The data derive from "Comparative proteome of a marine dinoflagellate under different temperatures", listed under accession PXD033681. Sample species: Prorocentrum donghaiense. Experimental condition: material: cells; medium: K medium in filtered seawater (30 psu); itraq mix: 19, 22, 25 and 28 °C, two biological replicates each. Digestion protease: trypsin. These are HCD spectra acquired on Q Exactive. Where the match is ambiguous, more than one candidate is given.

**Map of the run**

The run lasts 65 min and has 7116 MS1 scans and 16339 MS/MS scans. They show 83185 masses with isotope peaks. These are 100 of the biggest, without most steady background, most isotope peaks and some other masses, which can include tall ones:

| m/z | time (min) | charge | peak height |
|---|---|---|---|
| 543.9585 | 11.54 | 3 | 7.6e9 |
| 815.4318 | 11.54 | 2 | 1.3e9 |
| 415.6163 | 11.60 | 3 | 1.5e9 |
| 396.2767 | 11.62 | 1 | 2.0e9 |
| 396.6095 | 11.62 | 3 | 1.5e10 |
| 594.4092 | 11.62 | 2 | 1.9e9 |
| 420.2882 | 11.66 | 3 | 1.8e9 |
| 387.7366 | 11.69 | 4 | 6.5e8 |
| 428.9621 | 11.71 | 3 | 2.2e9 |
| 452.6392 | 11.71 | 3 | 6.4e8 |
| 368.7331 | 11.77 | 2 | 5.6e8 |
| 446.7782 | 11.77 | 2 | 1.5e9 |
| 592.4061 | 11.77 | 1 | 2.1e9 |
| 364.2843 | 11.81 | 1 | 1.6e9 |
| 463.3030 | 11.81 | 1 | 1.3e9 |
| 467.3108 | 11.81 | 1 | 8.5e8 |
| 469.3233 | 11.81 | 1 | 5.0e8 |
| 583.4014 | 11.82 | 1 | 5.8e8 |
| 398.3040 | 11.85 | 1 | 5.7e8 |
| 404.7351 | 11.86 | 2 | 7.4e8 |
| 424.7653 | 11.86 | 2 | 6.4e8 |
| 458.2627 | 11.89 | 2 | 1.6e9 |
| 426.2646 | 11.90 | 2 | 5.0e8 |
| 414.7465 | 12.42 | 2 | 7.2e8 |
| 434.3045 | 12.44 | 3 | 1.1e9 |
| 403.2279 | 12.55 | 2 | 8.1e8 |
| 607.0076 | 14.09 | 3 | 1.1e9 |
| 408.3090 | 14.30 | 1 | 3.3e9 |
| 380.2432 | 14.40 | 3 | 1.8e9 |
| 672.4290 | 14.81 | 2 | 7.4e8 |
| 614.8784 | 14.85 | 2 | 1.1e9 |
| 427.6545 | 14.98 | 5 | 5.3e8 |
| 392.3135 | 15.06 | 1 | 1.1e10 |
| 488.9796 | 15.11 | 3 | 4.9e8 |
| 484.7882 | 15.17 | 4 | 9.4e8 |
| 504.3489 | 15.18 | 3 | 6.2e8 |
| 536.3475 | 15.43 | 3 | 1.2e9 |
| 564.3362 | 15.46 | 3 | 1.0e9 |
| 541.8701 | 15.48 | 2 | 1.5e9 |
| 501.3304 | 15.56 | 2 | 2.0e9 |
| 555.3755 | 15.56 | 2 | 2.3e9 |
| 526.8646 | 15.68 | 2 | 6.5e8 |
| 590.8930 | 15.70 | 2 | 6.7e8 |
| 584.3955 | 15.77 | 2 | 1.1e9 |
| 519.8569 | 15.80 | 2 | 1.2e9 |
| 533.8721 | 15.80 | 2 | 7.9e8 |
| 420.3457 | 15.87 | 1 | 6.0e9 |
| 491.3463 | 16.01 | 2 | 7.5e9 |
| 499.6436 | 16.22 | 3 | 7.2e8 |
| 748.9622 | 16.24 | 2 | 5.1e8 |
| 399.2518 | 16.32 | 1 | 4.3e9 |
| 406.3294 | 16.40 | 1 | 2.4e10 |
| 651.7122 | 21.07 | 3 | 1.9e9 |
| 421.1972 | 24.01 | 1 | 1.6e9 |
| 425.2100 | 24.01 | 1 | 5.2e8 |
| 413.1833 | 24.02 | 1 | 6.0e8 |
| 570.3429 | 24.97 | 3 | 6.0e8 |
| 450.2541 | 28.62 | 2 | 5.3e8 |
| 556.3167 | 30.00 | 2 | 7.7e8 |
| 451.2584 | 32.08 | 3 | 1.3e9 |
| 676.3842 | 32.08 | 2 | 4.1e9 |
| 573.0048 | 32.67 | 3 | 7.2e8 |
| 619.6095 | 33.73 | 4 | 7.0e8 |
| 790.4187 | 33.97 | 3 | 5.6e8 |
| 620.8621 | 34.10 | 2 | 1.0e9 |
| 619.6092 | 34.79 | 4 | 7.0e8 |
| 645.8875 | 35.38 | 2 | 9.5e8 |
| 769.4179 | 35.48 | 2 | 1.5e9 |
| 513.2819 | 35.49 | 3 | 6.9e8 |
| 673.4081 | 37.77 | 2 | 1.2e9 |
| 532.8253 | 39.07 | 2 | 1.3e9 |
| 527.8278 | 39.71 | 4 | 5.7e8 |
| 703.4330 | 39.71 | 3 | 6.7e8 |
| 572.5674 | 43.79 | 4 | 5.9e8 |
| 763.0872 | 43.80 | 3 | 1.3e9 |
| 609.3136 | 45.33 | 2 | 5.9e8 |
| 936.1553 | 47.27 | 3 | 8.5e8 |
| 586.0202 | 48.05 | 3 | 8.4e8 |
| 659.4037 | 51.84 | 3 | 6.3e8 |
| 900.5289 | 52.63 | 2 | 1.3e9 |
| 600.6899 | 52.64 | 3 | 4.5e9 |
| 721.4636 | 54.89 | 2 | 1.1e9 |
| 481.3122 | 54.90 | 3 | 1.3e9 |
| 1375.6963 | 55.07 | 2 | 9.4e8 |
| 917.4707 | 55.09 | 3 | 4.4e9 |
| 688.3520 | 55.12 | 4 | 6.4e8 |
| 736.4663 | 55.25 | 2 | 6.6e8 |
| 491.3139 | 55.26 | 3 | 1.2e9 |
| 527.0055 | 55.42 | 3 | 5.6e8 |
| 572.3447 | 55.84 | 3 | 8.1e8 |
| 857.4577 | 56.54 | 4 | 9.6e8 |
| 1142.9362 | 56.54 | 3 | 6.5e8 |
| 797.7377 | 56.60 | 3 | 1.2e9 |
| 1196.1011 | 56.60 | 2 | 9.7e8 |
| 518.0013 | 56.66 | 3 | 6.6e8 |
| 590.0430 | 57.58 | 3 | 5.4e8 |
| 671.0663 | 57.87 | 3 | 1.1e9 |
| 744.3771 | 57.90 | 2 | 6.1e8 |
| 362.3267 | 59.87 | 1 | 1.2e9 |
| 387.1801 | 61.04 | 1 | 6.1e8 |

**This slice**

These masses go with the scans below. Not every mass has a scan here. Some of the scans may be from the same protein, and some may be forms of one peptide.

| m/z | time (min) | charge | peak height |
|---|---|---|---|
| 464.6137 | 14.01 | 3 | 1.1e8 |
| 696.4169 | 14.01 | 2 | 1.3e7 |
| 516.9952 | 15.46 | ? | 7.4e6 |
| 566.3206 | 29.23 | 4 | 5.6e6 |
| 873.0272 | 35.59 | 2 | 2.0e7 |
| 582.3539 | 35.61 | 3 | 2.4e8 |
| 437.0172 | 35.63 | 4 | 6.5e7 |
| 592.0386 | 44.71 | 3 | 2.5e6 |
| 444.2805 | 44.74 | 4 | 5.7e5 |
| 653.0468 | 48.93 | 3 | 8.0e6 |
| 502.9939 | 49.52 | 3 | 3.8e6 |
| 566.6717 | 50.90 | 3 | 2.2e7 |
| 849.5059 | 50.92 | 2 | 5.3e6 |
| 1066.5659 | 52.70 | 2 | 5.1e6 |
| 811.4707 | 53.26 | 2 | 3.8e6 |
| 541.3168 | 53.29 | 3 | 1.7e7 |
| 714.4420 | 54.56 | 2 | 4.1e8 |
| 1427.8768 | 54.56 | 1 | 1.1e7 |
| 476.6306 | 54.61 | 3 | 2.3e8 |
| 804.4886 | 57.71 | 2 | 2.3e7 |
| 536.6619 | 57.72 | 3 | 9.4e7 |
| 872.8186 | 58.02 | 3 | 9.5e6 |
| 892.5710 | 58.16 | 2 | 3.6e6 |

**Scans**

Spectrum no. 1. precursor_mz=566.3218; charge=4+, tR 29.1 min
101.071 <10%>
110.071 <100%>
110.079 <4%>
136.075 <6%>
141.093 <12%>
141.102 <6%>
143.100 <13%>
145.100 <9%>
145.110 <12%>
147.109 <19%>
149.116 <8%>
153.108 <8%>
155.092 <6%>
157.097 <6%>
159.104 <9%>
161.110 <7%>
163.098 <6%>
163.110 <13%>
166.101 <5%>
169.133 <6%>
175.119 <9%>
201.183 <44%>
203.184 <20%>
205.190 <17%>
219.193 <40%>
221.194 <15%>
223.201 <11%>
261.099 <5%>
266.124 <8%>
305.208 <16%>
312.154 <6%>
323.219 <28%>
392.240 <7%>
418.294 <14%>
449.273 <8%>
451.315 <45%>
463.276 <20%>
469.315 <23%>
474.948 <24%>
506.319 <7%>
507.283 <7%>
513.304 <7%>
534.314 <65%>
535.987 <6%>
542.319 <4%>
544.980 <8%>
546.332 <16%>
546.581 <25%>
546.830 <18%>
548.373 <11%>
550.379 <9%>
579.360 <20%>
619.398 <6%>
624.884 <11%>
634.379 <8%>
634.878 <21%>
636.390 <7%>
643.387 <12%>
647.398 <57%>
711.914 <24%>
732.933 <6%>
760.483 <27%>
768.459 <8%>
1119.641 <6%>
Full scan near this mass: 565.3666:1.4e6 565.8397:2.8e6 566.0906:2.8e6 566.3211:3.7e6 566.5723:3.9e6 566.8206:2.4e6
Putative IDs: {"[iTRAQ8plex]-QTLLAFLSGADGYAPK[iTRAQ8plex] at M+2": "60%", "something else": "40%"}
Source protein: Uncharacterized protein (PCOR1329_LOCUS36283, A0ABN9T7B2, Prorocentrum cordatum), if the peptide is right
Peak annotations:
101.071  imm(Q)
136.075  imm(Y)
305.208  whole tag
451.315  y1
506.319  a2
534.314  b2
548.373  y2
619.398  y3
647.398  b3
760.483  b4

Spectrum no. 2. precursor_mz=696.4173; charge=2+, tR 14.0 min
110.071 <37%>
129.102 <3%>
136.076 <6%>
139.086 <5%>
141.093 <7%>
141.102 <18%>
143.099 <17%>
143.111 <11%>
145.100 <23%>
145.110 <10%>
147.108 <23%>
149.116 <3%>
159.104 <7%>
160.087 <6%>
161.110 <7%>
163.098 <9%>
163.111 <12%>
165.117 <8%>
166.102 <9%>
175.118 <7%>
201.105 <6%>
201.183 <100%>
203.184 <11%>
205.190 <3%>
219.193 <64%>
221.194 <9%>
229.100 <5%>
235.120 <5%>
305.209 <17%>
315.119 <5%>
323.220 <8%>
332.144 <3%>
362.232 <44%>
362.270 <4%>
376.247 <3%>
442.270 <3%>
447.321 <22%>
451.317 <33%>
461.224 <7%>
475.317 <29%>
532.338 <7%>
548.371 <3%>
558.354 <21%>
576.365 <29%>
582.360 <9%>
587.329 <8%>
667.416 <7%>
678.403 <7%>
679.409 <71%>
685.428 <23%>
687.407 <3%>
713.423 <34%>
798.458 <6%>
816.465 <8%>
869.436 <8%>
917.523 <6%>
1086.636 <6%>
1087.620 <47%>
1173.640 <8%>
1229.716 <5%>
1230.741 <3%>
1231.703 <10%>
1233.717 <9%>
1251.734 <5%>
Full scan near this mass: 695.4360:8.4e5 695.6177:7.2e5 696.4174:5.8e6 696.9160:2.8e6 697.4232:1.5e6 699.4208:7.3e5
Putative IDs: {"[iTRAQ8plex]-GLTHPMK[iTRAQ8plex]": "99%"}
Source protein: Opine dehydrogenase domain-containing protein (PCOR1329_LOCUS15745, A0ABN9QYK9, Prorocentrum cordatum)
Peak annotations:
110.071  imm(H)
305.209  whole tag
362.232  b1
447.321  a2
451.317  y1
475.317  b2
548.371  a3
558.354  b3-H2O
576.365  b3
582.360  y2
679.409  y3
685.428  a4
687.407  prec-H2O++
713.423  b4
798.458  y4-H2O
816.465  y4
917.523  y5

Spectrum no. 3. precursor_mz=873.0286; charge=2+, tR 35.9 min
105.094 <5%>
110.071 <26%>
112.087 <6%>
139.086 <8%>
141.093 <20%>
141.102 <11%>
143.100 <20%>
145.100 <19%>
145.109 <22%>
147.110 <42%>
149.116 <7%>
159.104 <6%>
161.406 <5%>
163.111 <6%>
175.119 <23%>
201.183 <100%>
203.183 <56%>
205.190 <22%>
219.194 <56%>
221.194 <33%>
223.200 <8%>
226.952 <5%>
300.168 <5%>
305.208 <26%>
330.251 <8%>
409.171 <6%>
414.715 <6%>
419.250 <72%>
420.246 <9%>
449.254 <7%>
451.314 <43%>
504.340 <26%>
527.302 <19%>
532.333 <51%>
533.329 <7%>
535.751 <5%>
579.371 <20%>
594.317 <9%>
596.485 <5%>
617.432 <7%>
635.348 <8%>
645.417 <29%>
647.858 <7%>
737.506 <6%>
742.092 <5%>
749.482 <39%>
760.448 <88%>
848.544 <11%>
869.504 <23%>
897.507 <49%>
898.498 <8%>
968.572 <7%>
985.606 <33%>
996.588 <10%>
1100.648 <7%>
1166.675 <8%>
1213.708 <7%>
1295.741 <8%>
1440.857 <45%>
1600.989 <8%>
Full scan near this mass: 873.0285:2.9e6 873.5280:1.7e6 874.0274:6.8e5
Putative IDs: {"[iTRAQ8plex]-NLLDHVGLQK[iTRAQ8plex]": "99%"}
Source protein: UDP-glucose 6-dehydrogenase (PCOR1329_LOCUS30423, A0ABN9SKV3, Prorocentrum cordatum)
Peak annotations:
110.071  imm(H)
305.208  whole tag
419.250  b1
449.254  b5++
451.314  y1
504.340  a2
527.302  b7++
532.333  b2
579.371  y2
617.432  a3
645.417  b3
647.858  b9++
749.482  y4
760.448  b4
848.544  y5
869.504  a5
897.507  b5
968.572  y6-NH3
985.606  y6
996.588  b6
1100.648  y7
1166.675  b8
1213.708  y8

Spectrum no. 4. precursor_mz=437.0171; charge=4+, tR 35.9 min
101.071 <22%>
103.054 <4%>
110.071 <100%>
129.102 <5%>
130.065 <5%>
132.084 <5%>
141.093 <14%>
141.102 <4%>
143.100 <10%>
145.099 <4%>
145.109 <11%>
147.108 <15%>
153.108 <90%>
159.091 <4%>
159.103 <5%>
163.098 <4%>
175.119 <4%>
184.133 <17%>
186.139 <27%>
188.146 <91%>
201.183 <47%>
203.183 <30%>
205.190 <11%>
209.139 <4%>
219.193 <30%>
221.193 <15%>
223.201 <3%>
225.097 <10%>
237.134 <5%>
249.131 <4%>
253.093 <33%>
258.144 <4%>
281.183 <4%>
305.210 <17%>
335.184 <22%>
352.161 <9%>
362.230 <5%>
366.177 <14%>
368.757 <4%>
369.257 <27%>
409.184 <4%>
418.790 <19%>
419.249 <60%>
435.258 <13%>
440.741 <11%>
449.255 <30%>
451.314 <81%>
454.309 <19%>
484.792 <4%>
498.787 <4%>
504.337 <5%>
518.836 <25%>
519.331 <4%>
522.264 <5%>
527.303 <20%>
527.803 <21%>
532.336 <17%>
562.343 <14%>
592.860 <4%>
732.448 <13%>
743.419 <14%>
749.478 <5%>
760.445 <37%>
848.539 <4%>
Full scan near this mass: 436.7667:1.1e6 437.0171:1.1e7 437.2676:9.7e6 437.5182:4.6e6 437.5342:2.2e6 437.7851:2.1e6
Same neutral mass as scan 3, in a different charge state and at about the same time. The peaks in common include scan 3's b1, b2, b4, b5++, b7++, y1, y4 and y5.
Putative IDs: {"[iTRAQ8plex]-NLLDHVGLQK[iTRAQ8plex]": "99%"}
Source protein: UDP-glucose 6-dehydrogenase (PCOR1329_LOCUS30423, A0ABN9SKV3, Prorocentrum cordatum)
Peak annotations:
101.071  imm(Q)
110.071  imm(H)
305.210  whole tag
352.161  internal DHV
366.177  internal LDH
419.249  b1
440.741  b5-NH3++
449.255  b5++
451.314  y1
484.792  y6-NH3++
498.787  b6++
504.337  a2
527.303  b7++
527.803  b7++ isotope
532.336  b2
562.343  y2-NH3
732.448  y4-NH3
743.419  b4-NH3
749.478  y4
760.445  b4
848.539  y5

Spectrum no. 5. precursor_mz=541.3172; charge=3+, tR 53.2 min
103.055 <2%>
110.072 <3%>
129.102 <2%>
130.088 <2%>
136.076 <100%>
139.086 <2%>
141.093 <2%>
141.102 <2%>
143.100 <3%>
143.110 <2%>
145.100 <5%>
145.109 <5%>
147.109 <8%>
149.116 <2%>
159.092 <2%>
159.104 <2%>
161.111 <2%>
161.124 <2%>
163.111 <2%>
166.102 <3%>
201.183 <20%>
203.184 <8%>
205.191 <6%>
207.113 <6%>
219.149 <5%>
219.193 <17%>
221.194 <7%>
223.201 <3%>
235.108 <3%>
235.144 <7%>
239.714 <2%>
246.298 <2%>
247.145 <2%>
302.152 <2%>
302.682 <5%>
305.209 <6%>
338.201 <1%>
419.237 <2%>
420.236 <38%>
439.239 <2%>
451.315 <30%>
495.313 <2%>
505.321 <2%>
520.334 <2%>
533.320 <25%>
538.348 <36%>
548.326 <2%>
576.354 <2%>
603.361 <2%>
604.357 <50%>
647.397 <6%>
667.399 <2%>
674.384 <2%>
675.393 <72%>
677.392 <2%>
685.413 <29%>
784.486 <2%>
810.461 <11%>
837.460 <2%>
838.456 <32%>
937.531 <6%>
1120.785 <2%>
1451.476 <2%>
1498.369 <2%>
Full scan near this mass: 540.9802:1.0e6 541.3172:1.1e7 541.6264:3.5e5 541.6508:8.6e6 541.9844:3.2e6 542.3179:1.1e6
Putative IDs: {"[iTRAQ8plex]-DIAAYVFSK[iTRAQ8plex]": "99%"}
Source protein: Uncharacterized protein (PCOR1329_LOCUS30025, A0ABN9SJ47, Prorocentrum cordatum)
Peak annotations:
136.076  imm(Y)
207.113  internal AY-CO
219.149  internal VF-CO
235.108  internal AY
247.145  internal VF
305.209  whole tag
420.236  b1
451.315  y1
505.321  a2
520.334  y2-H2O
533.320  b2
538.348  y2
604.357  b3
647.397  a4
667.399  y3-H2O
675.393  b4
685.413  y3
784.486  y4
810.461  a5
838.456  b5
937.531  b6

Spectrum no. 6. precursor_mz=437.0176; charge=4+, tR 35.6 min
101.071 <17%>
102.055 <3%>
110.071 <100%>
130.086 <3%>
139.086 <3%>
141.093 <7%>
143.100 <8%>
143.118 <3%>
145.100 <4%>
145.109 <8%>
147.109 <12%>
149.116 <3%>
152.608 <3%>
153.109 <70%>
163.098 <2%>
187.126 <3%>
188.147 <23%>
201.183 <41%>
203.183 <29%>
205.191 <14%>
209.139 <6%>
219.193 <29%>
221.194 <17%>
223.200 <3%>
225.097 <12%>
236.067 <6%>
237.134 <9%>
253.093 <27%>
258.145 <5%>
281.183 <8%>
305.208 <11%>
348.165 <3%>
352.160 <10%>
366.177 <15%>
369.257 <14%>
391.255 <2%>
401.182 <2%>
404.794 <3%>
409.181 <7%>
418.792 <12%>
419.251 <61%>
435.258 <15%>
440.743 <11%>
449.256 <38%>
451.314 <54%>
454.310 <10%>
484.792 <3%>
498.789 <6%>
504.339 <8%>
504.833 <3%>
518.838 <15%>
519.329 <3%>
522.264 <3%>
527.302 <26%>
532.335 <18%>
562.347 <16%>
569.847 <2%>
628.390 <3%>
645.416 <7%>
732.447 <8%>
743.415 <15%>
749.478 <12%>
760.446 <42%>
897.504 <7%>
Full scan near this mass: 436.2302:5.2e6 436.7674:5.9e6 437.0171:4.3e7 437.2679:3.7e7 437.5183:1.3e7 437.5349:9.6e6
Same neutral mass as scan 3, in a different charge state and at about the same time. Shared peaks include scan 3's b2, b3, b4, b5, b5++, b7++, y1 and y4.
Putative IDs: {"[iTRAQ8plex]-NLLDHVGLQK[iTRAQ8plex]": "99%"}
Source protein: UDP-glucose 6-dehydrogenase (PCOR1329_LOCUS30423, A0ABN9SKV3, Prorocentrum cordatum)
Peak annotations:
101.071  imm(Q)
110.071  imm(H)
209.139  internal HV-CO
225.097  internal DH-CO
237.134  internal HV
253.093  internal DH
305.208  whole tag
352.160  internal DHV
366.177  internal LDH
391.255  a1
409.181  internal DHVG
419.251  b1
440.743  b5-NH3++
449.256  b5++
451.314  y1
484.792  y6-NH3++
498.789  b6++
504.339  a2
527.302  b7++
532.335  b2
562.347  y2-NH3
628.390  b3-NH3
645.416  b3
732.447  y4-NH3
743.415  b4-NH3
749.478  y4
760.446  b4
897.504  b5

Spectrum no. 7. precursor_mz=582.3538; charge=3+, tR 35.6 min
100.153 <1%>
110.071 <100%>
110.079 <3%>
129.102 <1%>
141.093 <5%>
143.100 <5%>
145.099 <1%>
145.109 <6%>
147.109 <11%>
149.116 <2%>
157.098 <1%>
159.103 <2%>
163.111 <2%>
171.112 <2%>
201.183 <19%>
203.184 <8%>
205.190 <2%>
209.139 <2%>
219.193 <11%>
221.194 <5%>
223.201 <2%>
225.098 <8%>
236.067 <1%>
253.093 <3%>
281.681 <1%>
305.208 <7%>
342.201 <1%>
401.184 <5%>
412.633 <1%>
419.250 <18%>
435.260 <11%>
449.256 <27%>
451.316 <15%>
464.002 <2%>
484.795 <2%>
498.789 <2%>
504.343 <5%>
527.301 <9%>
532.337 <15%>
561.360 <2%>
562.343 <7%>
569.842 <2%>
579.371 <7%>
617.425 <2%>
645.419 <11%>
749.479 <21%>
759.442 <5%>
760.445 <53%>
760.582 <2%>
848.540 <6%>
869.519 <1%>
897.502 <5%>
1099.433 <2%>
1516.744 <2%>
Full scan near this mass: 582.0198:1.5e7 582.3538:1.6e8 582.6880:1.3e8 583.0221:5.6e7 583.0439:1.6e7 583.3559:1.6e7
Same neutral mass as scan 4, in a different charge state and at about the same time. The peaks in common include scan 4's b2, b4, b5++, b6++, b7++, y1, y4 and y5.
Putative IDs: {"[iTRAQ8plex]-NLLDHVGLQK[iTRAQ8plex]": "99%"}
Source protein: UDP-glucose 6-dehydrogenase (PCOR1329_LOCUS30423, A0ABN9SKV3, Prorocentrum cordatum)
Peak annotations:
110.071  imm(H)
171.112  internal GL
225.098  internal DH-CO
253.093  internal DH
281.681  y2-NH3++
305.208  whole tag
342.201  internal LLD
419.250  b1
449.256  b5++
451.316  y1
484.795  y6-NH3++
498.789  b6++
504.343  a2
527.301  b7++
532.337  b2
561.360  y2-H2O
562.343  y2-NH3
579.371  y2
617.425  a3
645.419  b3
749.479  y4
760.445  b4
848.540  y5
897.502  b5

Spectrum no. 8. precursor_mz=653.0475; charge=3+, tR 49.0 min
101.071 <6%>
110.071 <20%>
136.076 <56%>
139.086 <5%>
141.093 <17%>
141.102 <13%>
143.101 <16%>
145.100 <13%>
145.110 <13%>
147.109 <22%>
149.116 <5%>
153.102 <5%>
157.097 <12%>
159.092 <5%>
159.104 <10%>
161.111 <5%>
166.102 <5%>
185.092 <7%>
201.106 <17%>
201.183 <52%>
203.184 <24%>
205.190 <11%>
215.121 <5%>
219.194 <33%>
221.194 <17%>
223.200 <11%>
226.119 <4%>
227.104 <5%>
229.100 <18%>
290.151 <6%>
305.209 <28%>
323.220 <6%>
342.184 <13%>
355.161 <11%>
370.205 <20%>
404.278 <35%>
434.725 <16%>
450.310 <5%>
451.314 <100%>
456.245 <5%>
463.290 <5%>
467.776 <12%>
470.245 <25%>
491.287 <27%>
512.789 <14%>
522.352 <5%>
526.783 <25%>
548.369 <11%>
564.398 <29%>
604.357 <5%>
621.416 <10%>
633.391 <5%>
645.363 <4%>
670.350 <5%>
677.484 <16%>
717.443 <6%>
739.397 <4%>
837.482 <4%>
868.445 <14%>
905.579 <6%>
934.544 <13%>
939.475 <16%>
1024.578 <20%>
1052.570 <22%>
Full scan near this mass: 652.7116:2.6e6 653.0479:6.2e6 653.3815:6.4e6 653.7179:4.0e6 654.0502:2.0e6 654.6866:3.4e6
Putative IDs: {"[iTRAQ8plex]-RYDEALPMLLK[iTRAQ8plex]": "99%"}
Source protein: Uncharacterized protein (PCOR1329_LOCUS21661, A0ABN9RLB9, Prorocentrum cordatum)
Peak annotations:
136.076  imm(Y)
305.209  whole tag
342.184  internal LPM
370.205  b3++
434.725  b4++
451.314  y1
470.245  b5++
526.783  b6++
564.398  y2
677.484  y3
739.397  b3
868.445  b4
905.579  y5
939.475  b5
1052.570  b6

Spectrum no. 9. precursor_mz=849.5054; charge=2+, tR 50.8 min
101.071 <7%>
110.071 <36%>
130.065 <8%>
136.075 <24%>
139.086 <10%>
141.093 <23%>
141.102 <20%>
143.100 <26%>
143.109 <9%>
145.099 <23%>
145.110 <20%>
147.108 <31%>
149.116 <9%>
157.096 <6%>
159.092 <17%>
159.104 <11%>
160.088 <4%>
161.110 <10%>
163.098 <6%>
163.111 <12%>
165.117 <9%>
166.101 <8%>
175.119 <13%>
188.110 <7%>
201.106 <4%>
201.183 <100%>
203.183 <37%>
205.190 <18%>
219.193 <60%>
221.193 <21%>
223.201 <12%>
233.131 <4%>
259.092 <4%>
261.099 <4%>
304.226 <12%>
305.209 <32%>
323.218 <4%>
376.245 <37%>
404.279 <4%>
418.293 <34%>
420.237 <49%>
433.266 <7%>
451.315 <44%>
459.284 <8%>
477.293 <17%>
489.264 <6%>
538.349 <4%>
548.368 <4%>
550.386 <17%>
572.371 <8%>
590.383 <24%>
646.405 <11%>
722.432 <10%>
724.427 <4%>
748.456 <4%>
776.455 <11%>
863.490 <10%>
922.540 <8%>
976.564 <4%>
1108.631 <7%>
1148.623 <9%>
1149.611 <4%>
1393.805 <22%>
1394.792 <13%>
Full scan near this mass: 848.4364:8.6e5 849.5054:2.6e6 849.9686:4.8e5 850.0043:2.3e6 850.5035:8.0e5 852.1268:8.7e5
Putative IDs: {"[iTRAQ8plex]-ATLWSIGDVK[iTRAQ8plex]": "99%"}
Source protein: Eukaryotic translation initiation factor 2A (PCOR1329_LOCUS59805, A0ABN9VQ64, Prorocentrum cordatum)
Peak annotations:
159.092  imm(W)
305.209  whole tag
376.245  b1
451.315  y1
459.284  b2-H2O
477.293  b2
550.386  y2
572.371  b3-H2O
590.383  b3
722.432  y4
776.455  b4
863.490  b5
922.540  y6
976.564  b6
1108.631  y7
1148.623  b8

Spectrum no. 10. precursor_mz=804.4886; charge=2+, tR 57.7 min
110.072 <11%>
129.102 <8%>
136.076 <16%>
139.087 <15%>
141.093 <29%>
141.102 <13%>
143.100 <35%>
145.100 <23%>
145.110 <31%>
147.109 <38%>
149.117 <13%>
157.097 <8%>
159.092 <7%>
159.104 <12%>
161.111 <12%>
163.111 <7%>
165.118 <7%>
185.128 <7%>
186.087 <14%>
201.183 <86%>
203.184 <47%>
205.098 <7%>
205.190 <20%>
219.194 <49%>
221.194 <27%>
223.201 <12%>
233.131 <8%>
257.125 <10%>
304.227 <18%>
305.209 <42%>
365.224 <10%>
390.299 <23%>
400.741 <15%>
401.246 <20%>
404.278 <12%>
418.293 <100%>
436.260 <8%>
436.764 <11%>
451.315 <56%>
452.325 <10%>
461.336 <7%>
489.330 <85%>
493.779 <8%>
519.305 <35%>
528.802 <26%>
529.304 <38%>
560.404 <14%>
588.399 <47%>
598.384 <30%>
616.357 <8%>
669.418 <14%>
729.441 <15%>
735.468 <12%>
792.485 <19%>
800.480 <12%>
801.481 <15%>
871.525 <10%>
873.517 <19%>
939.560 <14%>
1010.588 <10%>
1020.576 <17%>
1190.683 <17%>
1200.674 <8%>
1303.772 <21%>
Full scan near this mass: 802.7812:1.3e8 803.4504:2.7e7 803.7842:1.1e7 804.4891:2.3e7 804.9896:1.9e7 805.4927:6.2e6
Putative IDs: {"[iTRAQ8plex]-IAVFGFAFK[iTRAQ8plex]": "99%"}
Source protein: UDP-glucose 6-dehydrogenase (PCOR1329_LOCUS30423, A0ABN9SKV3, Prorocentrum cordatum)
Peak annotations:
305.209  whole tag
390.299  a1
418.293  b1
451.315  y1
461.336  a2
489.330  b2
560.404  a3
588.399  b3
598.384  y2
669.418  y3
735.468  b4
792.485  b5
873.517  y5
939.560  b6
1010.588  b7
1020.576  y6
1190.683  y8

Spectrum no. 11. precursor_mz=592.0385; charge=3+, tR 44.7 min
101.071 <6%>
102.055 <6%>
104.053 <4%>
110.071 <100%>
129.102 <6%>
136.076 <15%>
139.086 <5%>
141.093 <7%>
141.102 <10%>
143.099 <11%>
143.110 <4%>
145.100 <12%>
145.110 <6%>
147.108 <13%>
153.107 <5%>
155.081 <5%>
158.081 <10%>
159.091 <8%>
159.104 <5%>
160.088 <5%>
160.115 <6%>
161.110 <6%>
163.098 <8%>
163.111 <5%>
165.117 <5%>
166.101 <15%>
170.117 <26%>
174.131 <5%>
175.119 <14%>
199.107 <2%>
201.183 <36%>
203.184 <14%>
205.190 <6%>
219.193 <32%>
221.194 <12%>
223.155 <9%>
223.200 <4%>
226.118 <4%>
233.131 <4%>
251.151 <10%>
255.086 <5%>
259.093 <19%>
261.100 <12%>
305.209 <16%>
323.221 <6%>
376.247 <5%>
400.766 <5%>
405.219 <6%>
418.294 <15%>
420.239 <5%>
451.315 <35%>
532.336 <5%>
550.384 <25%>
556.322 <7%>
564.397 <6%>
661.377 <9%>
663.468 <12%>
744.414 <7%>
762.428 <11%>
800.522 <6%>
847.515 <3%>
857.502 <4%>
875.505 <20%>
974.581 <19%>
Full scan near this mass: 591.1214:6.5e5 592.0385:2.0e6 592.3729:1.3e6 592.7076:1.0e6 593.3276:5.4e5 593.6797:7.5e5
Putative IDs: {"[iTRAQ8plex]-LNETLVHIVK[iTRAQ8plex]": "99%"}
Source protein: Exportin-1/Importin-beta-like domain-containing protein (PCOR1329_LOCUS69830, A0ABN9WUI0, Prorocentrum cordatum)
Peak annotations:
102.055  imm(E)
110.071  imm(H)
305.209  whole tag
400.766  y4++
418.294  b1
451.315  y1
532.336  b2
550.384  y2
556.322  b7++
661.377  b3
663.468  y3
744.414  b4-H2O
762.428  b4
800.522  y4
847.515  a5
857.502  b5-H2O
875.505  b5
974.581  b6

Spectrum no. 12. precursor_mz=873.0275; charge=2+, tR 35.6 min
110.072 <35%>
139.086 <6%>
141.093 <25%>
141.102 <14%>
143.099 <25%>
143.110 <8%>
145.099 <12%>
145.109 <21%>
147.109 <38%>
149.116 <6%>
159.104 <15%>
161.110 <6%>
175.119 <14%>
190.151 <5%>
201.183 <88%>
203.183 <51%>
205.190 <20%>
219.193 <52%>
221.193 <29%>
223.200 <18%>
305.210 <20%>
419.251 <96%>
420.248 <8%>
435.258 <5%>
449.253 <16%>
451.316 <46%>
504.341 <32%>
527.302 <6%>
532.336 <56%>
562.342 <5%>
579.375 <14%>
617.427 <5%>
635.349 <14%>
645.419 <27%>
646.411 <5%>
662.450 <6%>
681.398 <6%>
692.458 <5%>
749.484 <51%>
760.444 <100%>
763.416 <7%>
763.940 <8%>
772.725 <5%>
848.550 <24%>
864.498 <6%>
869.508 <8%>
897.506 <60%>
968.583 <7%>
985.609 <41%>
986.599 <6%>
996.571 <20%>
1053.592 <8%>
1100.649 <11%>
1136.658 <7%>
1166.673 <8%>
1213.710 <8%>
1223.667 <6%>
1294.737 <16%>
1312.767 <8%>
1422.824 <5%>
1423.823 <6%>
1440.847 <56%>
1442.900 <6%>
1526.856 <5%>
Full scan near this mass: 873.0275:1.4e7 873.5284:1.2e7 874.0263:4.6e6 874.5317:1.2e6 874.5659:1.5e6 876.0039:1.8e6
Same neutral mass as scan 6, at another charge and at about the same time. Shared peaks include that scan's b2, b3, b4, b5, b5++, b7++, y1 and y4.
Putative IDs: {"[iTRAQ8plex]-NLLDHVGLQK[iTRAQ8plex]": "99%"}
Source protein: UDP-glucose 6-dehydrogenase (PCOR1329_LOCUS30423, A0ABN9SKV3, Prorocentrum cordatum)
Peak annotations:
110.072  imm(H)
305.210  whole tag
419.251  b1
449.253  b5++
451.316  y1
504.341  a2
527.302  b7++
532.336  b2
562.342  y2-NH3
579.375  y2
617.427  a3
645.419  b3
692.458  y3
749.484  y4
760.444  b4
848.550  y5
869.508  a5
897.506  b5
968.583  y6-NH3
985.609  y6
996.571  b6
1053.592  b7
1100.649  y7
1166.673  b8
1213.710  y8
1294.737  b9

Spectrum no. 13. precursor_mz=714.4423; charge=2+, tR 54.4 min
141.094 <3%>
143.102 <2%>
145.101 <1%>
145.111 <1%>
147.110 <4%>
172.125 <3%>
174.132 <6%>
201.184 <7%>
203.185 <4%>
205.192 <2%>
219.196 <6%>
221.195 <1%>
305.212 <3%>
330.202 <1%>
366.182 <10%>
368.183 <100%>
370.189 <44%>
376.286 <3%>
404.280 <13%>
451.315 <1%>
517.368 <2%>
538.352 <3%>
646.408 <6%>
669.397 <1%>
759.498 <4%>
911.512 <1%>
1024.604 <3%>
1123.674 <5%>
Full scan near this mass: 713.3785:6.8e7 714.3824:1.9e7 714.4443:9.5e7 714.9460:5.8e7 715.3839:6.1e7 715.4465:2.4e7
Putative IDs: {"[iTRAQ8plex]-VLELMSK[iTRAQ8plex]": "99%"}
Source protein: Uncharacterized protein (PCOR1329_LOCUS41944, A0ABN9TTR1, Prorocentrum cordatum)
Peak annotations:
305.212  whole tag
376.286  a1
404.280  b1
451.315  y1
517.368  b2
538.352  y2
646.408  b3
669.397  y3
759.498  b4
911.512  y5
1024.604  y6

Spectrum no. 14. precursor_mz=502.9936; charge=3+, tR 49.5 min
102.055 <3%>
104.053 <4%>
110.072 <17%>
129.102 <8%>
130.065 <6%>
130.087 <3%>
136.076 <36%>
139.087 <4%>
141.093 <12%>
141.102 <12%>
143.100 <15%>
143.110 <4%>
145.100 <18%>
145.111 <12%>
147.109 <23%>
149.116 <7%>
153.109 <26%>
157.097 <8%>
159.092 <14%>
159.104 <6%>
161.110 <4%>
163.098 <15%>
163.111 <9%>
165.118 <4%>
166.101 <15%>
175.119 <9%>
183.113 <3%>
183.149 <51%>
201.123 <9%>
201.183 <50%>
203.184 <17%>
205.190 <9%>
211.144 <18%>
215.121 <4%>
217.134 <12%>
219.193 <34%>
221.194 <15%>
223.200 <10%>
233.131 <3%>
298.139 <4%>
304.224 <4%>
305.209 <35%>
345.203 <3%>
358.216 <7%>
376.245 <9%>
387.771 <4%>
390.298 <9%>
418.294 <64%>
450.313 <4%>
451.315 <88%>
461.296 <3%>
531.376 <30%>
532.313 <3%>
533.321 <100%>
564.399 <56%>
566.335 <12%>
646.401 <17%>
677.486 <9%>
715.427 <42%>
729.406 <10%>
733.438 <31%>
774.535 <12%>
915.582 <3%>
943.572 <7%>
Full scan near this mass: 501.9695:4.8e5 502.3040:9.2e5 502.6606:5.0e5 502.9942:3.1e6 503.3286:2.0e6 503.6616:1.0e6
Putative IDs: {"[iTRAQ8plex]-LDISPILK[iTRAQ8plex]": "99%"}
Source protein: Endonuclease/exonuclease/phosphatase domain-containing protein (PCOR1329_LOCUS85237, A0ABN9YFI1, Prorocentrum cordatum)
Peak annotations:
183.113  internal IS-H2O
183.149  internal PI-CO
201.123  internal IS
211.144  internal PI
305.209  whole tag
387.771  y4++
390.298  a1
418.294  b1
451.315  y1
533.321  b2
564.399  y2
646.401  b3
677.486  y3
715.427  b4-H2O
733.438  b4
774.535  y4
915.582  a6
943.572  b6

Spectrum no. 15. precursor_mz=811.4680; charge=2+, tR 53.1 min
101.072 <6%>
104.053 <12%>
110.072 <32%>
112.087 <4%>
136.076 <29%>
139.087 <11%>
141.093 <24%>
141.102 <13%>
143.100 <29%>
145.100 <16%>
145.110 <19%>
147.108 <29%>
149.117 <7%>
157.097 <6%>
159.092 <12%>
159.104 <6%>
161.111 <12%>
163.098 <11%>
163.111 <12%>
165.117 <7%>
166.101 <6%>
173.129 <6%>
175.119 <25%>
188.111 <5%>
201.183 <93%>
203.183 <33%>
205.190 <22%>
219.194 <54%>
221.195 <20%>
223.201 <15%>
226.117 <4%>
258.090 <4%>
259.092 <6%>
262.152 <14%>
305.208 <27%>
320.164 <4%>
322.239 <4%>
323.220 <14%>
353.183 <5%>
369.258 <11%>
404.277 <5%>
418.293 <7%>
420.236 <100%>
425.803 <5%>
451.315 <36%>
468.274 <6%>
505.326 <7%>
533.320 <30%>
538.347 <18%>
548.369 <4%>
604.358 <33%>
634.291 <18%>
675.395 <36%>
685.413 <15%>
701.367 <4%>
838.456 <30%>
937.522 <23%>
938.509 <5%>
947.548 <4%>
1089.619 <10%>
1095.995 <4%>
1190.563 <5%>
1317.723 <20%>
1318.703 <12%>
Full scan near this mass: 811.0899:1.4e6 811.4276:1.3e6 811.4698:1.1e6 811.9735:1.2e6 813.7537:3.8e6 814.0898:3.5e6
The same neutral mass as scan 5, in a different charge state and at about the same time. The peaks in common include that scan's b2, b3, b4, b5, b6, y1, y2 and y3.
Putative IDs: {"[iTRAQ8plex]-DIAAYVFSK[iTRAQ8plex]": "90%"}
Source protein: Uncharacterized protein (PCOR1329_LOCUS30025, A0ABN9SJ47, Prorocentrum cordatum)
Peak annotations:
136.076  imm(Y)
420.236  b1
451.315  y1
505.326  a2
533.320  b2
538.347  y2
604.358  b3
675.395  b4
685.413  y3
838.456  b5
937.522  b6
947.548  y5
1089.619  y7

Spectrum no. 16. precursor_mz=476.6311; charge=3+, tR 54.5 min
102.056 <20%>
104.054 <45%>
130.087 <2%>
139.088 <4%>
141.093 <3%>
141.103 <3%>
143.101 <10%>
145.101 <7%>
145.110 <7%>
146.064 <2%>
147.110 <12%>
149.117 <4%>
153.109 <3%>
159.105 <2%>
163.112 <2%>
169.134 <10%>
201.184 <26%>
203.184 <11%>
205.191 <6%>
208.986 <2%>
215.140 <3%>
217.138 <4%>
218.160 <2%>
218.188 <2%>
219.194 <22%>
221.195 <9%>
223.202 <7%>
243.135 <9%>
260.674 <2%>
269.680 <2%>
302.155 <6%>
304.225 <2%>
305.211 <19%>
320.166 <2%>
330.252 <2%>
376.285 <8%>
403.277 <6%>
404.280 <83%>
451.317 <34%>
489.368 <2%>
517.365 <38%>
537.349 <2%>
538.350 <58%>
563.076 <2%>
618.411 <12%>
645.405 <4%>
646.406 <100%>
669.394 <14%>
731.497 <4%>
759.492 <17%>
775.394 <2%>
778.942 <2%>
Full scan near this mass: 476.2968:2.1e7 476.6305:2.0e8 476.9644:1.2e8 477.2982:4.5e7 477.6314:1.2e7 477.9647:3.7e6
Same neutral mass as scan 13, in a different charge state and at about the same time. Recurring here: that scan's b1, b2, b3, b4, y1, y2 and y3.
Putative IDs: {"[iTRAQ8plex]-VLELMSK[iTRAQ8plex]": "95%"}
Source protein: Uncharacterized protein (PCOR1329_LOCUS41944, A0ABN9TTR1, Prorocentrum cordatum)
Peak annotations:
102.056  imm(E)
104.054  imm(M)
215.140  internal LE-CO
243.135  internal LE
260.674  y2-H2O++
269.680  y2++
305.211  whole tag
376.285  a1
404.280  b1
451.317  y1
489.368  a2
517.365  b2
538.350  y2
618.411  a3
646.406  b3
669.394  y3
731.497  a4
759.492  b4

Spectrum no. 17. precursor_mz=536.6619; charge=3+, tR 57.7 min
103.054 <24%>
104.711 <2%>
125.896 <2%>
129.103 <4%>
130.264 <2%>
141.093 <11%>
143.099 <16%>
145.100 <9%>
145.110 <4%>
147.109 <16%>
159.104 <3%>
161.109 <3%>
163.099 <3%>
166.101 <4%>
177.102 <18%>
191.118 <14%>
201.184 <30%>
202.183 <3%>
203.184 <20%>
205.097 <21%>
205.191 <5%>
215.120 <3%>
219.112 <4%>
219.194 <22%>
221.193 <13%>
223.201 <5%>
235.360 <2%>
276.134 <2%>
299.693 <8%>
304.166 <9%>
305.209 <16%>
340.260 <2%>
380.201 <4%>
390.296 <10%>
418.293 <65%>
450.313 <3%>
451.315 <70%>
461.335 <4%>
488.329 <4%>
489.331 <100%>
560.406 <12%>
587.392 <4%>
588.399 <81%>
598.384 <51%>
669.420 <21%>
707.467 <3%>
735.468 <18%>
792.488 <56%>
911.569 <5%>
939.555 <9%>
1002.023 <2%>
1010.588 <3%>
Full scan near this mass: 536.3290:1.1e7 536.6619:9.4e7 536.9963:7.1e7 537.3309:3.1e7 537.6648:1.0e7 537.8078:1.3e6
The same neutral mass as scan 10, at another charge and at about the same time. Shared peaks include scan 10's b3, b4, b5, b6, b7, y1, y2 and y3.
Putative IDs: {"[iTRAQ8plex]-IAVFGFAFK[iTRAQ8plex]": "99%"}
Source protein: UDP-glucose 6-dehydrogenase (PCOR1329_LOCUS30423, A0ABN9SKV3, Prorocentrum cordatum)
Peak annotations:
177.102  internal FG-CO
191.118  internal FA-CO
205.097  internal FG
219.112  internal FA
276.134  internal GFA
299.693  y2++
304.166  internal VFG
305.209  whole tag
390.296  a1
418.293  b1
451.315  y1
461.335  a2
489.331  b2
560.406  a3
588.399  b3
598.384  y2
669.420  y3
707.467  a4
735.468  b4
792.488  b5
939.555  b6
1010.588  b7

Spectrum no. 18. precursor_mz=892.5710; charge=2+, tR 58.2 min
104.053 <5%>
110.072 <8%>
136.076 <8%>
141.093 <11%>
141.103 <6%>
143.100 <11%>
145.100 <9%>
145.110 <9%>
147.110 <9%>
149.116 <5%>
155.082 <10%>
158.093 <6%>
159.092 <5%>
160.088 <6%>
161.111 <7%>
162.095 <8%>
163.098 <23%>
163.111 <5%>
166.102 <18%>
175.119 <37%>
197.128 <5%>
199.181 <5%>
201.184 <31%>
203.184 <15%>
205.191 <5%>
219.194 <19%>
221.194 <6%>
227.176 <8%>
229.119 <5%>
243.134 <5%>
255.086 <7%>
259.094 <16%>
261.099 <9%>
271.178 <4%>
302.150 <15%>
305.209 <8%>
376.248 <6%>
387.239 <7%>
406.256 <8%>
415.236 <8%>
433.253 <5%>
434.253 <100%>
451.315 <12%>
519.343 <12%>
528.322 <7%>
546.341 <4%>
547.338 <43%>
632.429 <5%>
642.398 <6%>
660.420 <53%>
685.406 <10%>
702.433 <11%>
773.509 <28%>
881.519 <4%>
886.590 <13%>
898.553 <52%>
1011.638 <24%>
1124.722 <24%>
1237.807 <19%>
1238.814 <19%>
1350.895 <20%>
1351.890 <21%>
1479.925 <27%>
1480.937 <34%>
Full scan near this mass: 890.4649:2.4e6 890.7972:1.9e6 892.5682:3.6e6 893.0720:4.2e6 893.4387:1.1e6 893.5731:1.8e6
Putative IDs: {"[iTRAQ8plex]-EILIIPVPGFLLR": "98%"}
Source protein: EF-hand domain-containing protein (PCOR1329_LOCUS59897, A0ABN9VRX5, Prorocentrum cordatum)
Peak annotations:
155.082  internal PG
158.093  y1-NH3
175.119  y1
197.128  internal PV
199.181  internal IL-CO
227.176  internal IL
271.178  y2-NH3
302.150  internal PGF
406.256  a1
415.236  internal PGFL
434.253  b1
519.343  a2
528.322  internal PGFLL
547.338  b2
632.429  a3
660.420  b3
685.406  y6-NH3
702.433  y6
773.509  b4
881.519  y8-NH3
886.590  b5
898.553  y8
1011.638  y9
1124.722  y10
1237.807  y11
1238.814  y11 isotope
1350.895  y12
1351.890  y12 isotope

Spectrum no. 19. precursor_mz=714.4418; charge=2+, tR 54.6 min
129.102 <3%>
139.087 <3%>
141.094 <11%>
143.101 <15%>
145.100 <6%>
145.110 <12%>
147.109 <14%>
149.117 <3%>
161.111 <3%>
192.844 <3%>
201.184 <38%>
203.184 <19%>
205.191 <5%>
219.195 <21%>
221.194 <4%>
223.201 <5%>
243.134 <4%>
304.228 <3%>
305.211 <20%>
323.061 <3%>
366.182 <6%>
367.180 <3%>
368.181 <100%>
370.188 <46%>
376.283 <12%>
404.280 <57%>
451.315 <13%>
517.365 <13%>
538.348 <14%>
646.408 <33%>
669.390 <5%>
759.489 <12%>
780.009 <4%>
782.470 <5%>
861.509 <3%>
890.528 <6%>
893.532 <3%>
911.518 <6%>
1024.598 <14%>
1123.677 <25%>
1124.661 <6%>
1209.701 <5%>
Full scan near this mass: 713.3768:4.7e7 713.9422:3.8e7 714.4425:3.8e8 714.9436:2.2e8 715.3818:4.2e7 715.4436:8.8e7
The same precursor as scan 13 and at about the same time. Shared peaks include that scan's b2, b3, b4, y1, y2, y3, y5 and y6.
Putative IDs: {"[iTRAQ8plex]-VLELMSK[iTRAQ8plex]": "99%"}
Source protein: Uncharacterized protein (PCOR1329_LOCUS41944, A0ABN9TTR1, Prorocentrum cordatum)
Peak annotations:
305.211  whole tag
376.283  a1
404.280  b1
451.315  y1
517.365  b2
538.348  y2
646.408  b3
669.390  y3
759.489  b4
782.470  y4
890.528  b5
911.518  y5
1024.598  y6

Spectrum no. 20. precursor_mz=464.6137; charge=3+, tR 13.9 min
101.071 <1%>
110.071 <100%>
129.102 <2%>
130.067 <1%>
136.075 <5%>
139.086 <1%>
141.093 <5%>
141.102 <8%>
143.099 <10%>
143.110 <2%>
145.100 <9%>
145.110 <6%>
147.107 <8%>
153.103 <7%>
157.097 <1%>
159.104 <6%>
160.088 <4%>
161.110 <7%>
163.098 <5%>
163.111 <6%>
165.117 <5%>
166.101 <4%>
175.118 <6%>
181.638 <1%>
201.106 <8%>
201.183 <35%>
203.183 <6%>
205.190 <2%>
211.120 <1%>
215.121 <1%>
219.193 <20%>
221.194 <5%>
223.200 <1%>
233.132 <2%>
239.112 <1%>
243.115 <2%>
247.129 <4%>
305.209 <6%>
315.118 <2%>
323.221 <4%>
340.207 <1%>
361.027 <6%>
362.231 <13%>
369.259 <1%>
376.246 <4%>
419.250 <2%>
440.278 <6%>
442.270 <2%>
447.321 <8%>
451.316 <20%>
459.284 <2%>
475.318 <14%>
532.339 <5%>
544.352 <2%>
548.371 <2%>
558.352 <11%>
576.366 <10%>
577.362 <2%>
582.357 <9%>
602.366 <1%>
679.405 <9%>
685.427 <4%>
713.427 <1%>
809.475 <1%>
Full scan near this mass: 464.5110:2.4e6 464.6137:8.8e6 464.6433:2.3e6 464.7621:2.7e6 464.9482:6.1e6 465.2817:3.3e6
Same neutral mass as scan 2, at another charge and at about the same time. Shared peaks include scan 2's b1, b2, b3, b4, y1, y2 and y3.
Putative IDs: {"[iTRAQ8plex]-GLTHPMK[iTRAQ8plex]": "95%"}
Source protein: Opine dehydrogenase domain-containing protein (PCOR1329_LOCUS15745, A0ABN9QYK9, Prorocentrum cordatum)
Peak annotations:
110.071  imm(H)
211.120  internal TH-CO
239.112  internal TH
305.209  whole tag
340.207  y3++
362.231  b1
447.321  a2
451.316  y1
475.318  b2
548.371  a3
558.352  b3-H2O
576.366  b3
582.357  y2
679.405  y3
685.427  a4
713.427  b4

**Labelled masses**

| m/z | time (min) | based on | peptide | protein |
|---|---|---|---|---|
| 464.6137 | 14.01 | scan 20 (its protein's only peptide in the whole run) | [iTRAQ8plex]-GLTHPMK[iTRAQ8plex] | Opine dehydrogenase domain-containing protein (A0ABN9QYK9) (rests on one peptide) |
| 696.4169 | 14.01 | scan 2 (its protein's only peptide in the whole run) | [iTRAQ8plex]-GLTHPMK[iTRAQ8plex] | Opine dehydrogenase domain-containing protein (A0ABN9QYK9) (rests on one peptide) |
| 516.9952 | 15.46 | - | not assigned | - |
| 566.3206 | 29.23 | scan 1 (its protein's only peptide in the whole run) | [iTRAQ8plex]-QTLLAFLSGADGYAPK[iTRAQ8plex] at M+2 (uncertain) | Uncharacterized protein (A0ABN9T7B2), if the peptide is right (rests on one peptide) |
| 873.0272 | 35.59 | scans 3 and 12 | [iTRAQ8plex]-NLLDHVGLQK[iTRAQ8plex] | UDP-glucose 6-dehydrogenase (A0ABN9SKV3) |
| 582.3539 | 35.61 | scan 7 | [iTRAQ8plex]-NLLDHVGLQK[iTRAQ8plex] | UDP-glucose 6-dehydrogenase (A0ABN9SKV3) |
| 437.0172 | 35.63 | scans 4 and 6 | [iTRAQ8plex]-NLLDHVGLQK[iTRAQ8plex] | UDP-glucose 6-dehydrogenase (A0ABN9SKV3) |
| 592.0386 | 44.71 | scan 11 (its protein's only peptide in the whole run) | [iTRAQ8plex]-LNETLVHIVK[iTRAQ8plex] | Exportin-1/Importin-beta-like domain-containing protein (A0ABN9WUI0) (rests on one peptide) |
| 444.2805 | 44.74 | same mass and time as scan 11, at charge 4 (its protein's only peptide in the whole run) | [iTRAQ8plex]-LNETLVHIVK[iTRAQ8plex] | Exportin-1/Importin-beta-like domain-containing protein (A0ABN9WUI0) (rests on one peptide) |
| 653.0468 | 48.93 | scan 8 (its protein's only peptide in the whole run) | [iTRAQ8plex]-RYDEALPMLLK[iTRAQ8plex] | Uncharacterized protein (A0ABN9RLB9) (rests on one peptide) |
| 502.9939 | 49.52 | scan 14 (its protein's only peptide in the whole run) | [iTRAQ8plex]-LDISPILK[iTRAQ8plex] | Endonuclease/exonuclease/phosphatase domain-containing protein (A0ABN9YFI1) (rests on one peptide) |
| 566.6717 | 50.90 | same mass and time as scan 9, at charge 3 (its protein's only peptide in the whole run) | [iTRAQ8plex]-ATLWSIGDVK[iTRAQ8plex] | Eukaryotic translation initiation factor 2A (A0ABN9VQ64) (rests on one peptide) |
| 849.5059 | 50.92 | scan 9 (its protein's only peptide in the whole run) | [iTRAQ8plex]-ATLWSIGDVK[iTRAQ8plex] | Eukaryotic translation initiation factor 2A (A0ABN9VQ64) (rests on one peptide) |
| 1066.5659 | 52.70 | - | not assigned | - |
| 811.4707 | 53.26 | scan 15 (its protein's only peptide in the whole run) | [iTRAQ8plex]-DIAAYVFSK[iTRAQ8plex] | Uncharacterized protein (A0ABN9SJ47) (rests on one peptide) |
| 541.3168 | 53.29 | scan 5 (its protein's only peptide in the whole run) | [iTRAQ8plex]-DIAAYVFSK[iTRAQ8plex] | Uncharacterized protein (A0ABN9SJ47) (rests on one peptide) |
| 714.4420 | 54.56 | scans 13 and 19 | [iTRAQ8plex]-VLELMSK[iTRAQ8plex] | Uncharacterized protein (A0ABN9TTR1) |
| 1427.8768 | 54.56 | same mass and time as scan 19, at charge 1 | [iTRAQ8plex]-VLELMSK[iTRAQ8plex] | Uncharacterized protein (A0ABN9TTR1) |
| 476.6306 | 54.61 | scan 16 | [iTRAQ8plex]-VLELMSK[iTRAQ8plex] | Uncharacterized protein (A0ABN9TTR1) |
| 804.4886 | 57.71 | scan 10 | [iTRAQ8plex]-IAVFGFAFK[iTRAQ8plex] | UDP-glucose 6-dehydrogenase (A0ABN9SKV3) |
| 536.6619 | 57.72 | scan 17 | [iTRAQ8plex]-IAVFGFAFK[iTRAQ8plex] | UDP-glucose 6-dehydrogenase (A0ABN9SKV3) |
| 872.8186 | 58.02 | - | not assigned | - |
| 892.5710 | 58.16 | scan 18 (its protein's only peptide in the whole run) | [iTRAQ8plex]-EILIIPVPGFLLR | EF-hand domain-containing protein (A0ABN9VRX5) (rests on one peptide) |

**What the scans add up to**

- Scans 3, 4, 6, 7, 10, 12 and 17: 2 peptides of UDP-glucose 6-dehydrogenase (PCOR1329_LOCUS30423, A0ABN9SKV3, Prorocentrum cordatum). These scans cover residues 312-320 and 421-430 of its 463 residues.